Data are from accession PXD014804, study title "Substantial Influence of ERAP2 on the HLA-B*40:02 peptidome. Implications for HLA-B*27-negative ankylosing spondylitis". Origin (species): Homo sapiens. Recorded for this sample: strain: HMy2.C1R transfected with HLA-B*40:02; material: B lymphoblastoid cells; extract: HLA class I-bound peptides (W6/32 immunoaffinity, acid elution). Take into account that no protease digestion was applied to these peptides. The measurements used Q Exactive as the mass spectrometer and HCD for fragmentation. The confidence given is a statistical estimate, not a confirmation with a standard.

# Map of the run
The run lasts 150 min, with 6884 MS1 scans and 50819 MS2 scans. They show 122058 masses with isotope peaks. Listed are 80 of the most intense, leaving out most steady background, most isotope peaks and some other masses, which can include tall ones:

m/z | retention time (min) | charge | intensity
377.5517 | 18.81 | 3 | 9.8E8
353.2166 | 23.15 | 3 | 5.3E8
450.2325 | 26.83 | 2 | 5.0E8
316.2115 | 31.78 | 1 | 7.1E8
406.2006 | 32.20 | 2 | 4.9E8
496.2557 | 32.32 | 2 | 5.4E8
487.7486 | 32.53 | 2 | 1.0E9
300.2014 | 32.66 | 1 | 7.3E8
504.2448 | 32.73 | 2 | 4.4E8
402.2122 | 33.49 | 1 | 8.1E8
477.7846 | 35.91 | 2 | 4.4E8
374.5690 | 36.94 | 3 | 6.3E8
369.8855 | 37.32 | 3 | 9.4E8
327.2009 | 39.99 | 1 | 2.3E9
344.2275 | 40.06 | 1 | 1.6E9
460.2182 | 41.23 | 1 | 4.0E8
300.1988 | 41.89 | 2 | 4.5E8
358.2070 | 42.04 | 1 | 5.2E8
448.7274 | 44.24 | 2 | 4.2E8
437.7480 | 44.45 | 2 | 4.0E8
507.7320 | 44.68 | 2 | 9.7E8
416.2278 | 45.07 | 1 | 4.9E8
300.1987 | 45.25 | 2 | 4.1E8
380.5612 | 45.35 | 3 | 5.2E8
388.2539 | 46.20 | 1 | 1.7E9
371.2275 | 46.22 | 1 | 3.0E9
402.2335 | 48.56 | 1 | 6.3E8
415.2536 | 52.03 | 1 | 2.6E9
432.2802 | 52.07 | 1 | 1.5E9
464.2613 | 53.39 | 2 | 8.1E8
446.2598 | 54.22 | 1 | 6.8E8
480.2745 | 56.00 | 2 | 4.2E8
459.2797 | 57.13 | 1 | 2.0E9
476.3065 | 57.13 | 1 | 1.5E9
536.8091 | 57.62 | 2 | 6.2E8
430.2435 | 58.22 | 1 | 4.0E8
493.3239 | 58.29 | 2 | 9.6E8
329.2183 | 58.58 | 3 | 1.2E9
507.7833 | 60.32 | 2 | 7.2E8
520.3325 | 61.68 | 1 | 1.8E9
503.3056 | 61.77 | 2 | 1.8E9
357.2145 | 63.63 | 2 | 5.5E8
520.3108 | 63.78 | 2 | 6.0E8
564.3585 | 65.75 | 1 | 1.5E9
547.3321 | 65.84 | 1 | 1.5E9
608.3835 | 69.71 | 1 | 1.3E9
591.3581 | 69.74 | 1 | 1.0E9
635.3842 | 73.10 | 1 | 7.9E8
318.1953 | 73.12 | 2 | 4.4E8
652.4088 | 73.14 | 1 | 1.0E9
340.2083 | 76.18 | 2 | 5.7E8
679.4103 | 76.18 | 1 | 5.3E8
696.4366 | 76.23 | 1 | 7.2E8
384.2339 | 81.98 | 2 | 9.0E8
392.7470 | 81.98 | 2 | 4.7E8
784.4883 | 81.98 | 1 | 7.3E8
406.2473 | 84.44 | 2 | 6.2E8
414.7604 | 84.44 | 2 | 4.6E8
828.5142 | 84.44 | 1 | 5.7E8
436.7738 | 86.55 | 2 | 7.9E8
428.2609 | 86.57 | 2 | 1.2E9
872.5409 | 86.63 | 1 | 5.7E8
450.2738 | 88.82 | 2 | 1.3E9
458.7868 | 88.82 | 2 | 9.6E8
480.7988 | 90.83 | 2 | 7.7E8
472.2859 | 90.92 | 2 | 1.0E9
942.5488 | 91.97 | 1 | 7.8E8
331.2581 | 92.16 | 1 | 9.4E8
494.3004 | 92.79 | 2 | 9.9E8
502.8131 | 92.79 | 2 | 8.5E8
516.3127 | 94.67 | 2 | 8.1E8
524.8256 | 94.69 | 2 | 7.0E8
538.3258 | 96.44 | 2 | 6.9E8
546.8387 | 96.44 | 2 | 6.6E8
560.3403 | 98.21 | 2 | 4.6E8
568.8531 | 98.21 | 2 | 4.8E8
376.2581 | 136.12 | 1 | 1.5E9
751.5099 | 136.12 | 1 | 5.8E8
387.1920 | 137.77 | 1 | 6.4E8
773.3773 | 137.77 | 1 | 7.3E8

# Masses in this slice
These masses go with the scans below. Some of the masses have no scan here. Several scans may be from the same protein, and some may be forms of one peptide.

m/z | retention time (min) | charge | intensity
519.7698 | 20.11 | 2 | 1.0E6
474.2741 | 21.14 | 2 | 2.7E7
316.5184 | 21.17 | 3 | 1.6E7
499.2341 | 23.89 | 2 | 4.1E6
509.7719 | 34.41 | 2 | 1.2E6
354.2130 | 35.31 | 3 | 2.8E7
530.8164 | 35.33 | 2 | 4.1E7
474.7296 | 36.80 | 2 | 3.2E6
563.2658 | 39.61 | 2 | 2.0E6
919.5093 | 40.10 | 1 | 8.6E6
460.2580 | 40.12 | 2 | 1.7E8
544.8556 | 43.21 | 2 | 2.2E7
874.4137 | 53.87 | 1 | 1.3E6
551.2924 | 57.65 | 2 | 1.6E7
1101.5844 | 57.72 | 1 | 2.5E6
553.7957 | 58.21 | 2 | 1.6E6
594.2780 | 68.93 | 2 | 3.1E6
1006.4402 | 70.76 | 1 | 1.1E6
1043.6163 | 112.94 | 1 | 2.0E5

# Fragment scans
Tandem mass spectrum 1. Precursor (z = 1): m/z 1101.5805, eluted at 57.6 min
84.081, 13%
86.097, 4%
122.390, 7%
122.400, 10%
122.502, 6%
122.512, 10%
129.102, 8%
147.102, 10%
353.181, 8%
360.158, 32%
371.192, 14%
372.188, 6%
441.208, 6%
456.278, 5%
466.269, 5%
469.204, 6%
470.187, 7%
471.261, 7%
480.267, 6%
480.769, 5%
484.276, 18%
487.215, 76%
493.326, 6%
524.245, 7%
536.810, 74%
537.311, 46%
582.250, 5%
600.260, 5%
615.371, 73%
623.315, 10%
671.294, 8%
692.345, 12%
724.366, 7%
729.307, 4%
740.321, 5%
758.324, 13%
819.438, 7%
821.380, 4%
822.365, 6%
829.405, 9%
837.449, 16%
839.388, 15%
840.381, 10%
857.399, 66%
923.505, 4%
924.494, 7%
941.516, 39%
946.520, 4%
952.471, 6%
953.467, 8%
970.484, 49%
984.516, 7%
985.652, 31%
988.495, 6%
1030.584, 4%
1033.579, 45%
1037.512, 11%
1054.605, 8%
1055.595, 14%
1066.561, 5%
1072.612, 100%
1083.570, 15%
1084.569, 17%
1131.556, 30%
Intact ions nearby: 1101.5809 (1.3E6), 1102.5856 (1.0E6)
Fragment matches:
- 615.371: y6
- 372.188: b3
- 487.215: b4
- 671.294: b6
- 758.324: b7
- 857.399: b8
- 970.484: b9
- 740.321: b7-H2O
- 839.388: b8-H2O
- 840.381: b8-NH3
- 952.471: b9-H2O
- 829.405: a8
- 1083.570: parent-H2O
- 371.192: int. PSSV
- 484.276: int. PSSVL
- 84.081: imm. K-NH3
- 86.097: imm. L/I
- 1084.569: parent-H2O isotope
Top hit: KENDPSSVLL, 99%

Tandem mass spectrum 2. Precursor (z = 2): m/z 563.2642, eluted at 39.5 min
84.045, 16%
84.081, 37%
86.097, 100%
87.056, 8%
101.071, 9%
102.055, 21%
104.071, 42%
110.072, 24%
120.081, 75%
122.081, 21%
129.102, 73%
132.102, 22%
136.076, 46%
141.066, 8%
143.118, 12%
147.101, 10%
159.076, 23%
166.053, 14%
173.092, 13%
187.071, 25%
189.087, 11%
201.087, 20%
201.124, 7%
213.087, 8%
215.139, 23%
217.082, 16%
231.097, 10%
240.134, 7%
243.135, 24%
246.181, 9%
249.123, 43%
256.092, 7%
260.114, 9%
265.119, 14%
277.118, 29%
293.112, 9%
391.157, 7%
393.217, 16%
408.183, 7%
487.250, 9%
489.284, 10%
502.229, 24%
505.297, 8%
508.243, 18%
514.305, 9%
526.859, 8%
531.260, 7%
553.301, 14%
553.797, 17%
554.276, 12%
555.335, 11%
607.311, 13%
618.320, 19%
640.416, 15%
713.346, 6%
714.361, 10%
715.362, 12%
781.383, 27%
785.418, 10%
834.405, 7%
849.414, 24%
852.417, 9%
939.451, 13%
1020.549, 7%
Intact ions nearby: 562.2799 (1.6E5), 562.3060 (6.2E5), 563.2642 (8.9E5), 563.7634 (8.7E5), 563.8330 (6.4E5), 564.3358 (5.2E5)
Fragment matches:
- 246.181: y2
- 393.217: y3
- 508.243: y4
- 607.311: y5
- 849.414: y7
- 277.118: b2
- 391.157: b3
- 785.418: y7-CH4SO
- 249.123: a2
- 84.045: imm. E-H2O
- 84.081: imm. K-NH3
- 87.056: imm. N
- 101.071: imm. Q
- 102.055: imm. E
- 120.081: imm. F
Top hit: FENQVDM(ox)KV, 99%

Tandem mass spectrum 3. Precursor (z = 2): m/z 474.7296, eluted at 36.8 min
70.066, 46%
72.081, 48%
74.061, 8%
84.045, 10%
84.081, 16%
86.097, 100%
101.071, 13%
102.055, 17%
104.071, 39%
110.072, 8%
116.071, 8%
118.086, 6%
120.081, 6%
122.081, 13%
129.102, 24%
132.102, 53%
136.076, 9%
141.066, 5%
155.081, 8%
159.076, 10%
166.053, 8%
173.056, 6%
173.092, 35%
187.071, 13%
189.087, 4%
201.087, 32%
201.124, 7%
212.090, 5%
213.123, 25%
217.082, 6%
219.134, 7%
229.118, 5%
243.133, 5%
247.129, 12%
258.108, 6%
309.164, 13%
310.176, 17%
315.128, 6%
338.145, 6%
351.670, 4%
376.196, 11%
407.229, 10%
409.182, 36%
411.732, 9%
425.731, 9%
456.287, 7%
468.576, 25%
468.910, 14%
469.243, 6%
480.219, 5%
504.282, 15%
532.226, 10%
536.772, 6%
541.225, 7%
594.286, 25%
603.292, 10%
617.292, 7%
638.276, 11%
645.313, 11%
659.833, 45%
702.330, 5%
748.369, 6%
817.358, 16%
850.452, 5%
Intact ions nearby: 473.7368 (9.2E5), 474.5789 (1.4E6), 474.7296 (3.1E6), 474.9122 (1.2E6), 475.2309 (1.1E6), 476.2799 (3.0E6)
Fragment matches:
- 132.102: y1
- 247.129: y2
- 748.369: y7
- 201.087: b2
- 338.145: b3
- 532.226: b5
- 645.313: b6
- 702.330: b7
- 351.670: b7(2+)
- 817.358: b8
- 409.182: b8(2+)
- 229.118: y2-H2O
- 173.092: a2
- 84.045: imm. E-H2O
- 86.097: imm. L/I
- 102.055: imm. E
- 110.072: imm. H
Top hit: AEHHGIGDL, 99%

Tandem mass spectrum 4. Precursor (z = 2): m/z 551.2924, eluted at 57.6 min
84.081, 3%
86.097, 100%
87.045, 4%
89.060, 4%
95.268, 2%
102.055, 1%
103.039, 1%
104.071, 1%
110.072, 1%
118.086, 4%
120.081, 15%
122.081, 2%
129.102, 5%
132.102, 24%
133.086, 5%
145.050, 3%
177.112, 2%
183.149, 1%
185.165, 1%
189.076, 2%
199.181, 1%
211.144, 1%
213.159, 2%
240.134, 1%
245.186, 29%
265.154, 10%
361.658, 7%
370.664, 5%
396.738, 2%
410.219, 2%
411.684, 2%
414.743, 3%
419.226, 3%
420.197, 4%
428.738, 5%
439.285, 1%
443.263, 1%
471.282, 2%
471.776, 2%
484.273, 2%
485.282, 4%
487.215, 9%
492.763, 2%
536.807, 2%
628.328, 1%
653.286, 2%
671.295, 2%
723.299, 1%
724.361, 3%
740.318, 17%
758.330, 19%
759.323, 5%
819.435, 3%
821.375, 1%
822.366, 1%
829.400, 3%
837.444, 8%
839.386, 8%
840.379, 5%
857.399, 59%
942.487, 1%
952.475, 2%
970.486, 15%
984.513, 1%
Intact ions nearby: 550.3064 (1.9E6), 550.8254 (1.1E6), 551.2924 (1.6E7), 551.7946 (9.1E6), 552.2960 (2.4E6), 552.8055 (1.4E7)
The same neutral mass as scan 1, at another charge and at about the same time. Shared peaks include scan 1's b4, b6, b7, b8 and b9.
Fragment matches:
- 132.102: y1
- 245.186: y2
- 487.215: b4
- 671.295: b6
- 758.330: b7
- 857.399: b8
- 970.486: b9
- 240.134: b2-H2O
- 653.286: b6-H2O
- 740.318: b7-H2O
- 370.664: b7-H2O(2+)
- 839.386: b8-H2O
- 840.379: b8-NH3
- 420.197: b8-H2O(2+)
- 952.475: b9-H2O
- 829.400: a8
- 942.487: a9
- 185.165: int. VL-CO
- 213.159: int. VL
- 484.273: int. PSSVL
- 84.081: imm. K-NH3
- 86.097: imm. L/I
- 102.055: imm. E
Top hit: KENDPSSVLL, 99%

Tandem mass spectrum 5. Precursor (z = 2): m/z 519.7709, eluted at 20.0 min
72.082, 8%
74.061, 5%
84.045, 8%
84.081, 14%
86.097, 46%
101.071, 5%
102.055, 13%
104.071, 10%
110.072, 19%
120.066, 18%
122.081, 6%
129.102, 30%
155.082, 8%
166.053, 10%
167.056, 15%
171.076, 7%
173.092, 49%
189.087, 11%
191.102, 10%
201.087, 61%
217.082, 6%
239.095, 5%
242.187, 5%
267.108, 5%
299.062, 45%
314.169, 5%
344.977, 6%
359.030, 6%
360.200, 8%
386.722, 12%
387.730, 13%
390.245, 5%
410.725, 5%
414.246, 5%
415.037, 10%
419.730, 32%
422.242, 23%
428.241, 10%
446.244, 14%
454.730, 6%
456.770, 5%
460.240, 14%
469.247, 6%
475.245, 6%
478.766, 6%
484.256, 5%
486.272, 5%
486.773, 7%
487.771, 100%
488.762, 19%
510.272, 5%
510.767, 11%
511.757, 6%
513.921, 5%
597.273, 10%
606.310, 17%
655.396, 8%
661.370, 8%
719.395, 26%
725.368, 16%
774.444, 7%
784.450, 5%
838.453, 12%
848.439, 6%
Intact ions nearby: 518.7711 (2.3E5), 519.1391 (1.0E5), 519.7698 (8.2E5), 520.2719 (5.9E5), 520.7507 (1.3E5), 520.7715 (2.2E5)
Fragment matches:
- 120.066: y1
- 191.102: y2
- 597.273: y5
- 725.368: y6
- 838.453: y7
- 419.730: y7(2+)
- 484.256: y8(2+)
- 201.087: b2
- 314.169: b3
- 848.439: b7
- 460.240: b8(2+)
- 102.055: y1-H2O
- 661.370: y6-CH4SO
- 387.730: y7-CH4SO(2+)
- 410.725: y7-H2O(2+)
- 475.245: y8-H2O(2+)
- 173.092: a2
- 487.771: parent-CH4SO(2+)
- 510.767: parent-H2O(2+)
- 74.061: imm. T
- 84.045: imm. E-H2O
- 84.081: imm. K-NH3
- 86.097: imm. L/I
Top hit: AEIKKM(ox)MAT, 50%; or AEIKKMM(ox)AT, 45%

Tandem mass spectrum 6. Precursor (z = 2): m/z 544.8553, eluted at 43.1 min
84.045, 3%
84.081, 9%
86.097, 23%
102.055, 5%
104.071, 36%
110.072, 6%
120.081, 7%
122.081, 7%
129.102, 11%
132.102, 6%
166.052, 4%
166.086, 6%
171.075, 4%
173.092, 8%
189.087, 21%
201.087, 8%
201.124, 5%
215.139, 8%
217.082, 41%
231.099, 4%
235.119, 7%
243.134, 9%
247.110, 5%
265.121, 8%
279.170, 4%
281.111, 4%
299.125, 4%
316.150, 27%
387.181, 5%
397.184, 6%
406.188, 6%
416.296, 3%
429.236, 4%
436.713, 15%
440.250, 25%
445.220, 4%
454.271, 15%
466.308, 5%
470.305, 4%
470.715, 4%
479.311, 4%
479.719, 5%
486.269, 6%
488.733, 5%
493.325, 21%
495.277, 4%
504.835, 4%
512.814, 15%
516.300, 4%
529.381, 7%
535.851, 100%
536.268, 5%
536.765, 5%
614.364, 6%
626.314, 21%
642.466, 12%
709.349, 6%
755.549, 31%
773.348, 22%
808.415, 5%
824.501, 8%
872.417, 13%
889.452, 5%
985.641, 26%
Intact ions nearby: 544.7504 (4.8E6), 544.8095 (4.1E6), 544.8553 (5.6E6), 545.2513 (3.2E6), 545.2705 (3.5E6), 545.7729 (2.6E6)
Fragment matches: no assignments
Top hit: no confident match

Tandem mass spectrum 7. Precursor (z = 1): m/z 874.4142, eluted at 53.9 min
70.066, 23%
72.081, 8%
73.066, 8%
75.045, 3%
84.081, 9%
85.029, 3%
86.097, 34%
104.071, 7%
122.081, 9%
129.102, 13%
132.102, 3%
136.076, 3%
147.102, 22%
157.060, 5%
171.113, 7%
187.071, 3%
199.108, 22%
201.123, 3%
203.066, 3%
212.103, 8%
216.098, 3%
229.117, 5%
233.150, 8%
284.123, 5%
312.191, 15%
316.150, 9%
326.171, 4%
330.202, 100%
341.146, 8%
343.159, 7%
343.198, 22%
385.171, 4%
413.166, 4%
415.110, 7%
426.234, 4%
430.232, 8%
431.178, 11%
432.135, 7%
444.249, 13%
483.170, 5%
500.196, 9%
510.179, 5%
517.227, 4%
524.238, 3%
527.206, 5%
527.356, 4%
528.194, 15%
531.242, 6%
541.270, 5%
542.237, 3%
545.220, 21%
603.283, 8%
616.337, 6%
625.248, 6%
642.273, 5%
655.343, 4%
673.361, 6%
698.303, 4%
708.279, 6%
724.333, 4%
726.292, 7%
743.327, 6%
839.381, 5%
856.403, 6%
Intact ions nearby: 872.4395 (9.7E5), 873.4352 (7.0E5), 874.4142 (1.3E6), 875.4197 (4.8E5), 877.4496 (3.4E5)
Fragment matches:
- 132.102: y1
- 233.150: y2
- 330.202: y3
- 444.249: y4
- 203.066: b2
- 316.150: b3
- 431.178: b4
- 545.220: b5
- 642.273: b6
- 743.327: b7
- 312.191: y3-H2O
- 426.234: y4-H2O
- 413.166: b4-H2O
- 527.206: b5-H2O
- 528.194: b5-NH3
- 625.248: b6-NH3
- 726.292: b7-NH3
- 517.227: a5
- 856.403: parent-H2O
- 171.113: int. PT-CO
- 199.108: int. PT
- 201.123: int. DI-CO
- 212.103: int. NP
- 229.117: int. DI
- 343.159: int. IDN
- 70.066: imm. P
- 86.097: imm. L/I
Top hit: SDIDNPTL, 99%

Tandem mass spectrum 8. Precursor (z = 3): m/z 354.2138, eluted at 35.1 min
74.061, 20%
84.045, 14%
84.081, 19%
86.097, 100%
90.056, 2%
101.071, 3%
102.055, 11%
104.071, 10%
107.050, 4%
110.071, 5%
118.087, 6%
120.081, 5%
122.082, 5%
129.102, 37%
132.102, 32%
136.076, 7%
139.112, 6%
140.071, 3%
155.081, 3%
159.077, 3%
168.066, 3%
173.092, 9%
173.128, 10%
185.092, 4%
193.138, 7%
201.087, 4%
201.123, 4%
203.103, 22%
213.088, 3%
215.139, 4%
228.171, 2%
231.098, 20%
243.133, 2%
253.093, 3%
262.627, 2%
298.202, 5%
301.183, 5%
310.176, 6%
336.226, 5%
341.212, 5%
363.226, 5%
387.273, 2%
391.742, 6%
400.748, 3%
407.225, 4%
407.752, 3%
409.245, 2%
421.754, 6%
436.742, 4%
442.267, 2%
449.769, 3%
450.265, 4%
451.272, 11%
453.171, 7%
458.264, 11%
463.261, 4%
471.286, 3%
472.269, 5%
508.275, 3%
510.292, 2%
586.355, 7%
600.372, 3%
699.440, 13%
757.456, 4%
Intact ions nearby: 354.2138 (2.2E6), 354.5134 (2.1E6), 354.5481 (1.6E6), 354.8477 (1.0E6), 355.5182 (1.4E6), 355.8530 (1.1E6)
Fragment matches:
- 132.102: y1
- 231.098: b2
- 472.269: b4
- 600.372: b5
- 699.440: y6-H2O
- 471.286: y8-H2O(2+)
- 213.088: b2-H2O
- 407.225: b7-NH3(2+)
- 74.061: a1
- 203.103: a2
- 215.139: int. EI-CO
- 243.133: int. EI
- 458.264: int. KTEV
- 84.045: imm. E-H2O
- 84.081: imm. K-NH3
- 86.097: imm. L/I
- 102.055: imm. E
Top hit: TEIKKTEVL, 98%

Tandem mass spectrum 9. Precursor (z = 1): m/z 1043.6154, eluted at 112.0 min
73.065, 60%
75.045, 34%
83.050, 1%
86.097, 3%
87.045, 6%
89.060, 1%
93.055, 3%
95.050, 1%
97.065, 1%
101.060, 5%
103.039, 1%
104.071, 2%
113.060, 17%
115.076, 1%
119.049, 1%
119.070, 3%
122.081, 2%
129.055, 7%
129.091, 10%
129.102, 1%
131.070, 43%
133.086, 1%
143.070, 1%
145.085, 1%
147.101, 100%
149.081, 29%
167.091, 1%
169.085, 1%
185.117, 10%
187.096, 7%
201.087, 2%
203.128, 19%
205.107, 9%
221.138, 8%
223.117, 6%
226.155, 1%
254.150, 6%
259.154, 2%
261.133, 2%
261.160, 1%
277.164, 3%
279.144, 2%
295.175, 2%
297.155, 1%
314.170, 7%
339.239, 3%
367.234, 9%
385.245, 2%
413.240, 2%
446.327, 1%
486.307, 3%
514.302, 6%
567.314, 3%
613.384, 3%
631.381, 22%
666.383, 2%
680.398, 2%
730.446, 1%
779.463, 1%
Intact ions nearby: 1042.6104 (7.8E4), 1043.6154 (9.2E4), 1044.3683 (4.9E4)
Fragment matches:
- 631.381: y6
- 730.446: y7
- 201.087: b2
- 314.170: b3
- 413.240: b4
- 567.314: b6
- 666.383: b7
- 779.463: b8
- 385.245: a4
- 86.097: imm. L/I
Top hit: AELVPGVLFV, 90%

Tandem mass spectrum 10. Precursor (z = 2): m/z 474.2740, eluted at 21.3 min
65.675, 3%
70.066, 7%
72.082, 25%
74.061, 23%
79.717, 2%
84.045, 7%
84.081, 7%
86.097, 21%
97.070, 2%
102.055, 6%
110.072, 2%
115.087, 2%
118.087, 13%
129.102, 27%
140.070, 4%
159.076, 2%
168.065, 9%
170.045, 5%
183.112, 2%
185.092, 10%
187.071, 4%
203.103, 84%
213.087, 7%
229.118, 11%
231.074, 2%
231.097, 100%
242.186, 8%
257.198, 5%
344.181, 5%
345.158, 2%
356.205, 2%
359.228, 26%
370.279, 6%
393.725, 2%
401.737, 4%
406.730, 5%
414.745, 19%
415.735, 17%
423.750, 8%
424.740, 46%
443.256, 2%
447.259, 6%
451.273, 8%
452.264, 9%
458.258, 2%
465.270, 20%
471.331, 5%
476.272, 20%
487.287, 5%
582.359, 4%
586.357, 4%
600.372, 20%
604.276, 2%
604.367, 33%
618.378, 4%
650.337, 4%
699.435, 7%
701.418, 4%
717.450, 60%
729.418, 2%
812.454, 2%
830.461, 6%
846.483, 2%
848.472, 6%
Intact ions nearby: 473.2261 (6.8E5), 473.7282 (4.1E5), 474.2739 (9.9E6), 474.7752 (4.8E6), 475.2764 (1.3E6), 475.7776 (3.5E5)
Fragment matches:
- 118.087: y1
- 476.272: y4
- 604.367: y5
- 717.450: y6
- 359.228: y6(2+)
- 423.750: y7(2+)
- 231.097: b2
- 344.181: b3
- 600.372: b5
- 701.418: b6
- 830.461: b7
- 415.735: b7(2+)
- 229.118: y2-H2O
- 458.258: y4-H2O
- 586.357: y5-H2O
- 699.435: y6-H2O
- 414.745: y7-H2O(2+)
- 213.087: b2-H2O
- 582.359: b5-H2O
- 812.454: b7-H2O
- 406.730: b7-H2O(2+)
- 74.061: a1
- 203.103: a2
- 465.270: parent-H2O(2+)
- 242.186: int. IK
- 257.198: int. KK
- 370.279: int. IKK
- 471.331: int. IKKT
- 487.287: int. KKTE
- 72.082: imm. V
- 84.045: imm. E-H2O
- 84.081: imm. K-NH3
- 86.097: imm. L/I
- 102.055: imm. E
Top hit: TEIKKTEV, 99%

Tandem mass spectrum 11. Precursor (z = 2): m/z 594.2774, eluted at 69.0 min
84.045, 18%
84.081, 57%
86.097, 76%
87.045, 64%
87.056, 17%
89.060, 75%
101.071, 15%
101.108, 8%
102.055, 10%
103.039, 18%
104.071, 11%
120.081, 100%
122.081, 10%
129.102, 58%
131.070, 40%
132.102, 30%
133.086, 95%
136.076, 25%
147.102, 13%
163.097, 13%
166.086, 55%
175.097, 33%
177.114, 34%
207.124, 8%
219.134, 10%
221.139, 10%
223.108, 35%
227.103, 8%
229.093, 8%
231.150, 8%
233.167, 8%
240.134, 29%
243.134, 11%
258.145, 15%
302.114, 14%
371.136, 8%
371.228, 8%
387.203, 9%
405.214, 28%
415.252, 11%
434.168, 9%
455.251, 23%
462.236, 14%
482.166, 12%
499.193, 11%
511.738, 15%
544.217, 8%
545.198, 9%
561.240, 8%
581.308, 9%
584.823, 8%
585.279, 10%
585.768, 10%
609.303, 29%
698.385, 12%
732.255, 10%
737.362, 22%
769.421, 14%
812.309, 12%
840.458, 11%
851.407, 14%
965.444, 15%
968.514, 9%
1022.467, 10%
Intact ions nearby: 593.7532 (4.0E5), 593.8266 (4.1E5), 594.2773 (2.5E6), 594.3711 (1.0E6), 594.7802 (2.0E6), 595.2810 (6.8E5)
Fragment matches:
- 166.086: y1
- 223.108: y2
- 258.145: b2
- 405.214: b3
- 462.236: b4
- 609.303: b5
- 737.362: b6
- 851.407: b7
- 965.444: b8
- 1022.467: b9
- 511.738: b9(2+)
- 434.168: y4-NH3
- 240.134: b2-H2O
- 387.203: b3-H2O
- 101.108: a1
- 581.308: a5
- 585.768: parent-NH3(2+)
- 84.045: imm. E-H2O
- 84.081: imm. K-NH3
- 87.056: imm. N
- 101.071: imm. Q
- 102.055: imm. E
- 120.081: imm. F
Top hit: KEFGFQNNGF, 99%

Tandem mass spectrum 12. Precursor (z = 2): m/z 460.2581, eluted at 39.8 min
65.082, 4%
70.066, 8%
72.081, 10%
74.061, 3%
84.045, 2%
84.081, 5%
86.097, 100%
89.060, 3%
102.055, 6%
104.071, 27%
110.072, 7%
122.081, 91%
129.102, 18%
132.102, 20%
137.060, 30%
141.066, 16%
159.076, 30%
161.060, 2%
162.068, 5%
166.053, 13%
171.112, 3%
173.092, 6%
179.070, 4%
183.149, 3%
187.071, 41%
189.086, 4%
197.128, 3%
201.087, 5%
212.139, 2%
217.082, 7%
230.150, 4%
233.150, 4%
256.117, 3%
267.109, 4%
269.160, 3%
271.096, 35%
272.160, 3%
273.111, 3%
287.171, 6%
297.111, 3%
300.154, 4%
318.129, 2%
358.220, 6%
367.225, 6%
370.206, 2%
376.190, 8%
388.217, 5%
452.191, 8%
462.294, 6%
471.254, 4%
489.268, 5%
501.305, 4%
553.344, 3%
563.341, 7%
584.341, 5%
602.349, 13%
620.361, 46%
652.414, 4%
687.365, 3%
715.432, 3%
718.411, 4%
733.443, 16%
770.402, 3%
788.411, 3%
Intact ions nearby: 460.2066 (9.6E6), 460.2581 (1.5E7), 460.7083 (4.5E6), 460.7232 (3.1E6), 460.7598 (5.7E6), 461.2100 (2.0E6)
Fragment matches:
- 132.102: y1
- 233.150: y2
- 462.294: y4
- 563.341: y5
- 620.361: y6
- 733.443: y7
- 367.225: y7(2+)
- 187.071: b2
- 300.154: b3
- 687.365: b7
- 788.411: b8
- 602.349: y6-H2O
- 715.432: y7-H2O
- 358.220: y7-H2O(2+)
- 770.402: b8-H2O
- 159.076: a2
- 272.160: a3
- 171.112: int. IG
- 212.139: int. TK-H2O
- 230.150: int. TK
- 269.160: int. GTK-H2O
- 287.171: int. GTK
- 388.217: int. GTKT
- 74.061: imm. T
- 84.045: imm. E-H2O
- 84.081: imm. K-NH3
- 86.097: imm. L/I
- 102.055: imm. E
Top hit: GEIGTKTTL, 99%

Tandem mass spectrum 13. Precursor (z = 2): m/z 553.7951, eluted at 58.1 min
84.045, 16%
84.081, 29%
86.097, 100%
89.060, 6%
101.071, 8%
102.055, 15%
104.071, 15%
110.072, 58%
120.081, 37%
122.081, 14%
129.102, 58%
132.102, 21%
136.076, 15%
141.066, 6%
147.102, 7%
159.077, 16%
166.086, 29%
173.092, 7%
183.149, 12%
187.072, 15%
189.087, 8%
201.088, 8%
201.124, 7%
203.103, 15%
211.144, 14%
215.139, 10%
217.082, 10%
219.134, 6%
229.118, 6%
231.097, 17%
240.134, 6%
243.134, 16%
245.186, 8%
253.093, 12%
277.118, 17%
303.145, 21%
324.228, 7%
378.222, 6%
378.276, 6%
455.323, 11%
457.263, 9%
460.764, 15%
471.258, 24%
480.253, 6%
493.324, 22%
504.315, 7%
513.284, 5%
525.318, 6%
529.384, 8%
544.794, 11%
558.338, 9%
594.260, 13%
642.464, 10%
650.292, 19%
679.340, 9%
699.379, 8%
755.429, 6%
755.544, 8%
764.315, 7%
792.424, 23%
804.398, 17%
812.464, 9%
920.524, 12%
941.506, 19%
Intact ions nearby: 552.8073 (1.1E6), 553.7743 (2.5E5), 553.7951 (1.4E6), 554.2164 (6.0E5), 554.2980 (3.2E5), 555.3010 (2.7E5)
Fragment matches:
- 166.086: y1
- 679.340: y5
- 792.424: y6
- 920.524: y7
- 460.764: y7(2+)
- 187.072: b2
- 699.379: b6
- 812.464: b7
- 941.506: b8
- 471.258: b8(2+)
- 277.118: y2-H2O
- 159.077: a2
- 544.794: parent-H2O(2+)
- 84.045: imm. E-H2O
- 84.081: imm. K-NH3
- 86.097: imm. L/I
- 102.055: imm. E
- 120.081: imm. F
Top hit: GEKIRDLEF, 99%

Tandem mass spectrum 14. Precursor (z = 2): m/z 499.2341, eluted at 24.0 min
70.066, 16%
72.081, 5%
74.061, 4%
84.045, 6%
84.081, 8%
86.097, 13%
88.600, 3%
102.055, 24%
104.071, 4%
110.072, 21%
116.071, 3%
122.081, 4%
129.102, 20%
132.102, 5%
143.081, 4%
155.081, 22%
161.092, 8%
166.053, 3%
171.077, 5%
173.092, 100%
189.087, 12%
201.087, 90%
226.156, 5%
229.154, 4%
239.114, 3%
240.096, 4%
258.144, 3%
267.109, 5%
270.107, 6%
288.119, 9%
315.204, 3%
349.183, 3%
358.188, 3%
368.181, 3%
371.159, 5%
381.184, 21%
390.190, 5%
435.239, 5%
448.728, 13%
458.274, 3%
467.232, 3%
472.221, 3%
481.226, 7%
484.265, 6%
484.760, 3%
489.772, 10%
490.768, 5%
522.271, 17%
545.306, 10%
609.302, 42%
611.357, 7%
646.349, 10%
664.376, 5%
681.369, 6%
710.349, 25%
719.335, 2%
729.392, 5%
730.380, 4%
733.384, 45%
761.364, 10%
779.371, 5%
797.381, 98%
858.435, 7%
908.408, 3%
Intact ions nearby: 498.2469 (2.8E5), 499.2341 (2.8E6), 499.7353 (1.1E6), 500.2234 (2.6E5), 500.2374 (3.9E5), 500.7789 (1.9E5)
Fragment matches:
- 132.102: y1
- 435.239: y3
- 522.271: y4
- 609.302: y5
- 710.349: y6
- 797.381: y7
- 201.087: b2
- 288.119: b3
- 719.335: b7
- 458.274: y4-CH4SO
- 545.306: y5-CH4SO
- 646.349: y6-CH4SO
- 733.384: y7-CH4SO
- 779.371: y7-H2O
- 390.190: y7-H2O(2+)
- 908.408: y8-H2O
- 270.107: b3-H2O
- 371.159: b4-H2O
- 173.092: a2
- 467.232: parent-CH4SO(2+)
- 161.092: int. ST-CO
- 171.077: int. ST-H2O
- 189.087: int. ST
- 74.061: imm. T
- 84.045: imm. E-H2O
- 86.097: imm. L/I
- 102.055: imm. E
Top hit: AESTSSRM(ox)L, 99%

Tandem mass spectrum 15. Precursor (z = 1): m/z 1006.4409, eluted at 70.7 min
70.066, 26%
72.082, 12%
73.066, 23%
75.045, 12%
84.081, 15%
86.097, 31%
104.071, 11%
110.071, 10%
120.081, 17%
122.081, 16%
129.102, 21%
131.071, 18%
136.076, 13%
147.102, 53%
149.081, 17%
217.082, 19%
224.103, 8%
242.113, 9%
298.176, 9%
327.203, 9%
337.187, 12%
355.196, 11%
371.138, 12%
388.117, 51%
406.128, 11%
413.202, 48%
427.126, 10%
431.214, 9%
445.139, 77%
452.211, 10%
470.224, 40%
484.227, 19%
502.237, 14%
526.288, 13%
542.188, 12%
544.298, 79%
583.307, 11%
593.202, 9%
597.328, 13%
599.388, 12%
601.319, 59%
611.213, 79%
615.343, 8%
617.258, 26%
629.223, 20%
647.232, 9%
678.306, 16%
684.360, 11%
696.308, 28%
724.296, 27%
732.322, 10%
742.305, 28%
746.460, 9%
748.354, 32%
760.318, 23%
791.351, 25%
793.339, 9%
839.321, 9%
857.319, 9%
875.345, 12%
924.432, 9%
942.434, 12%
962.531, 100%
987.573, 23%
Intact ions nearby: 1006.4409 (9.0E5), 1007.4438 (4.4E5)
Fragment matches:
- 544.298: y5
- 601.319: y6
- 748.354: y7
- 406.128: b3
- 647.232: b6
- 760.318: b7
- 875.345: b8
- 526.288: y5-H2O
- 583.307: y6-H2O
- 684.360: y7-CH4SO
- 445.139: b4-H2O
- 542.188: b5-H2O
- 629.223: b6-H2O
- 742.305: b7-H2O
- 732.322: a7
- 224.103: int. GPS-H2O
- 242.113: int. GPS
- 298.176: int. PSL
- 355.196: int. GPSL
- 413.202: int. PSLD
- 70.066: imm. P
- 86.097: imm. L/I
Top hit: EEM(ox)GPSLDL, 99%

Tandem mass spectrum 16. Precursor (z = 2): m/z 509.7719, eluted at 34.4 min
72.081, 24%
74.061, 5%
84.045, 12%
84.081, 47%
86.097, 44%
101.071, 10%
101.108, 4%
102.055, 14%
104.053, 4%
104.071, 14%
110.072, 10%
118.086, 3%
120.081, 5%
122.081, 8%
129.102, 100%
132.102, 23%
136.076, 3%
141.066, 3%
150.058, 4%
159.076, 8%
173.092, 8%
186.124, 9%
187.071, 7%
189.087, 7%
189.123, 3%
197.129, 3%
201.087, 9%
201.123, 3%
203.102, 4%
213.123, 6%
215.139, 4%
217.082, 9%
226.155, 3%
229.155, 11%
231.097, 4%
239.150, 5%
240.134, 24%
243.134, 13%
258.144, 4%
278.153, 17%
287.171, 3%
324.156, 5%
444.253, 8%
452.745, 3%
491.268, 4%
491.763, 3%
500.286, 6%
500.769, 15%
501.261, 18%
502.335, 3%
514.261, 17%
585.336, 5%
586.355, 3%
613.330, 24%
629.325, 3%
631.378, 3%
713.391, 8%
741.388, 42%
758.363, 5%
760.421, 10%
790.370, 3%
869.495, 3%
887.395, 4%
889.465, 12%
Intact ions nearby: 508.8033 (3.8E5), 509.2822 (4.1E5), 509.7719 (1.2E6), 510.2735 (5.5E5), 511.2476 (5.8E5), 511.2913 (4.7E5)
Fragment matches:
- 150.058: y1
- 278.153: y2
- 514.261: b4
- 613.330: b5
- 741.388: b6
- 585.336: a5
- 713.391: a6
- 500.769: parent-H2O(2+)
- 501.261: parent-NH3(2+)
- 72.081: imm. V
- 84.045: imm. E-H2O
- 84.081: imm. K-NH3
- 86.097: imm. L/I
- 101.071: imm. Q
- 101.108: imm. K
- 102.055: imm. E
- 104.053: imm. M
Top hit: RDIEVQKM, 95%

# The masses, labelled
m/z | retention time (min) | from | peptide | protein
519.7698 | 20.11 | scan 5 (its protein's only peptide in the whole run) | AEIKKM(ox)MAT (site uncertain) | SDHB (rests on one peptide)
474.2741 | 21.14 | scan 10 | TEIKKTEV | RUVBL1
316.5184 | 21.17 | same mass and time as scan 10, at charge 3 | TEIKKTEV | RUVBL1
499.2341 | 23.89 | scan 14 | AESTSSRM(ox)L | CDC45
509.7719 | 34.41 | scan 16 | RDIEVQKM | PPFIBP1
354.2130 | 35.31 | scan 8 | TEIKKTEVL | RUVBL1
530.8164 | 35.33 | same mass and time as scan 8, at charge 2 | TEIKKTEVL | RUVBL1
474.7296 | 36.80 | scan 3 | AEHHGIGDL | TICRR
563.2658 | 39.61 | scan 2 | FENQVDM(ox)KV | TRPC4AP
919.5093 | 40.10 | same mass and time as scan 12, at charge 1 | GEIGTKTTL | RUVBL1
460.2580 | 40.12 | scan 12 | GEIGTKTTL | RUVBL1
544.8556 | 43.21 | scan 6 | unknown | -
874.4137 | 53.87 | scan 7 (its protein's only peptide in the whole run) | SDIDNPTL | MAP3K2 (rests on one peptide)
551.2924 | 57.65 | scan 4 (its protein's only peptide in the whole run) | KENDPSSVLL | RAB34 (rests on one peptide)
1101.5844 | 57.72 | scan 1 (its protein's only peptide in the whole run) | KENDPSSVLL | RAB34 (rests on one peptide)
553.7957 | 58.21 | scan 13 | GEKIRDLEF | PPFIBP1
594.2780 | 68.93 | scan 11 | KEFGFQNNGF | NPLOC4
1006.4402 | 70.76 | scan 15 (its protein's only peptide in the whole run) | EEM(ox)GPSLDL | RPF2 (rests on one peptide)
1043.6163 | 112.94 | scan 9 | AELVPGVLFV | RUVBL1

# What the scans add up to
- Scans 8, 9, 10 and 12: 4 peptides of RuvB-like 1 (RUVBL1, Q9Y265). These scans cover residues 104-112, 292-301 and 395-403 of its 456 residues.
- Scans 13 and 16: 2 peptides of Liprin-beta-1 (PPFIBP1, Q86W92). These scans cover residues 131-139 and 301-308 of its 1011 residues.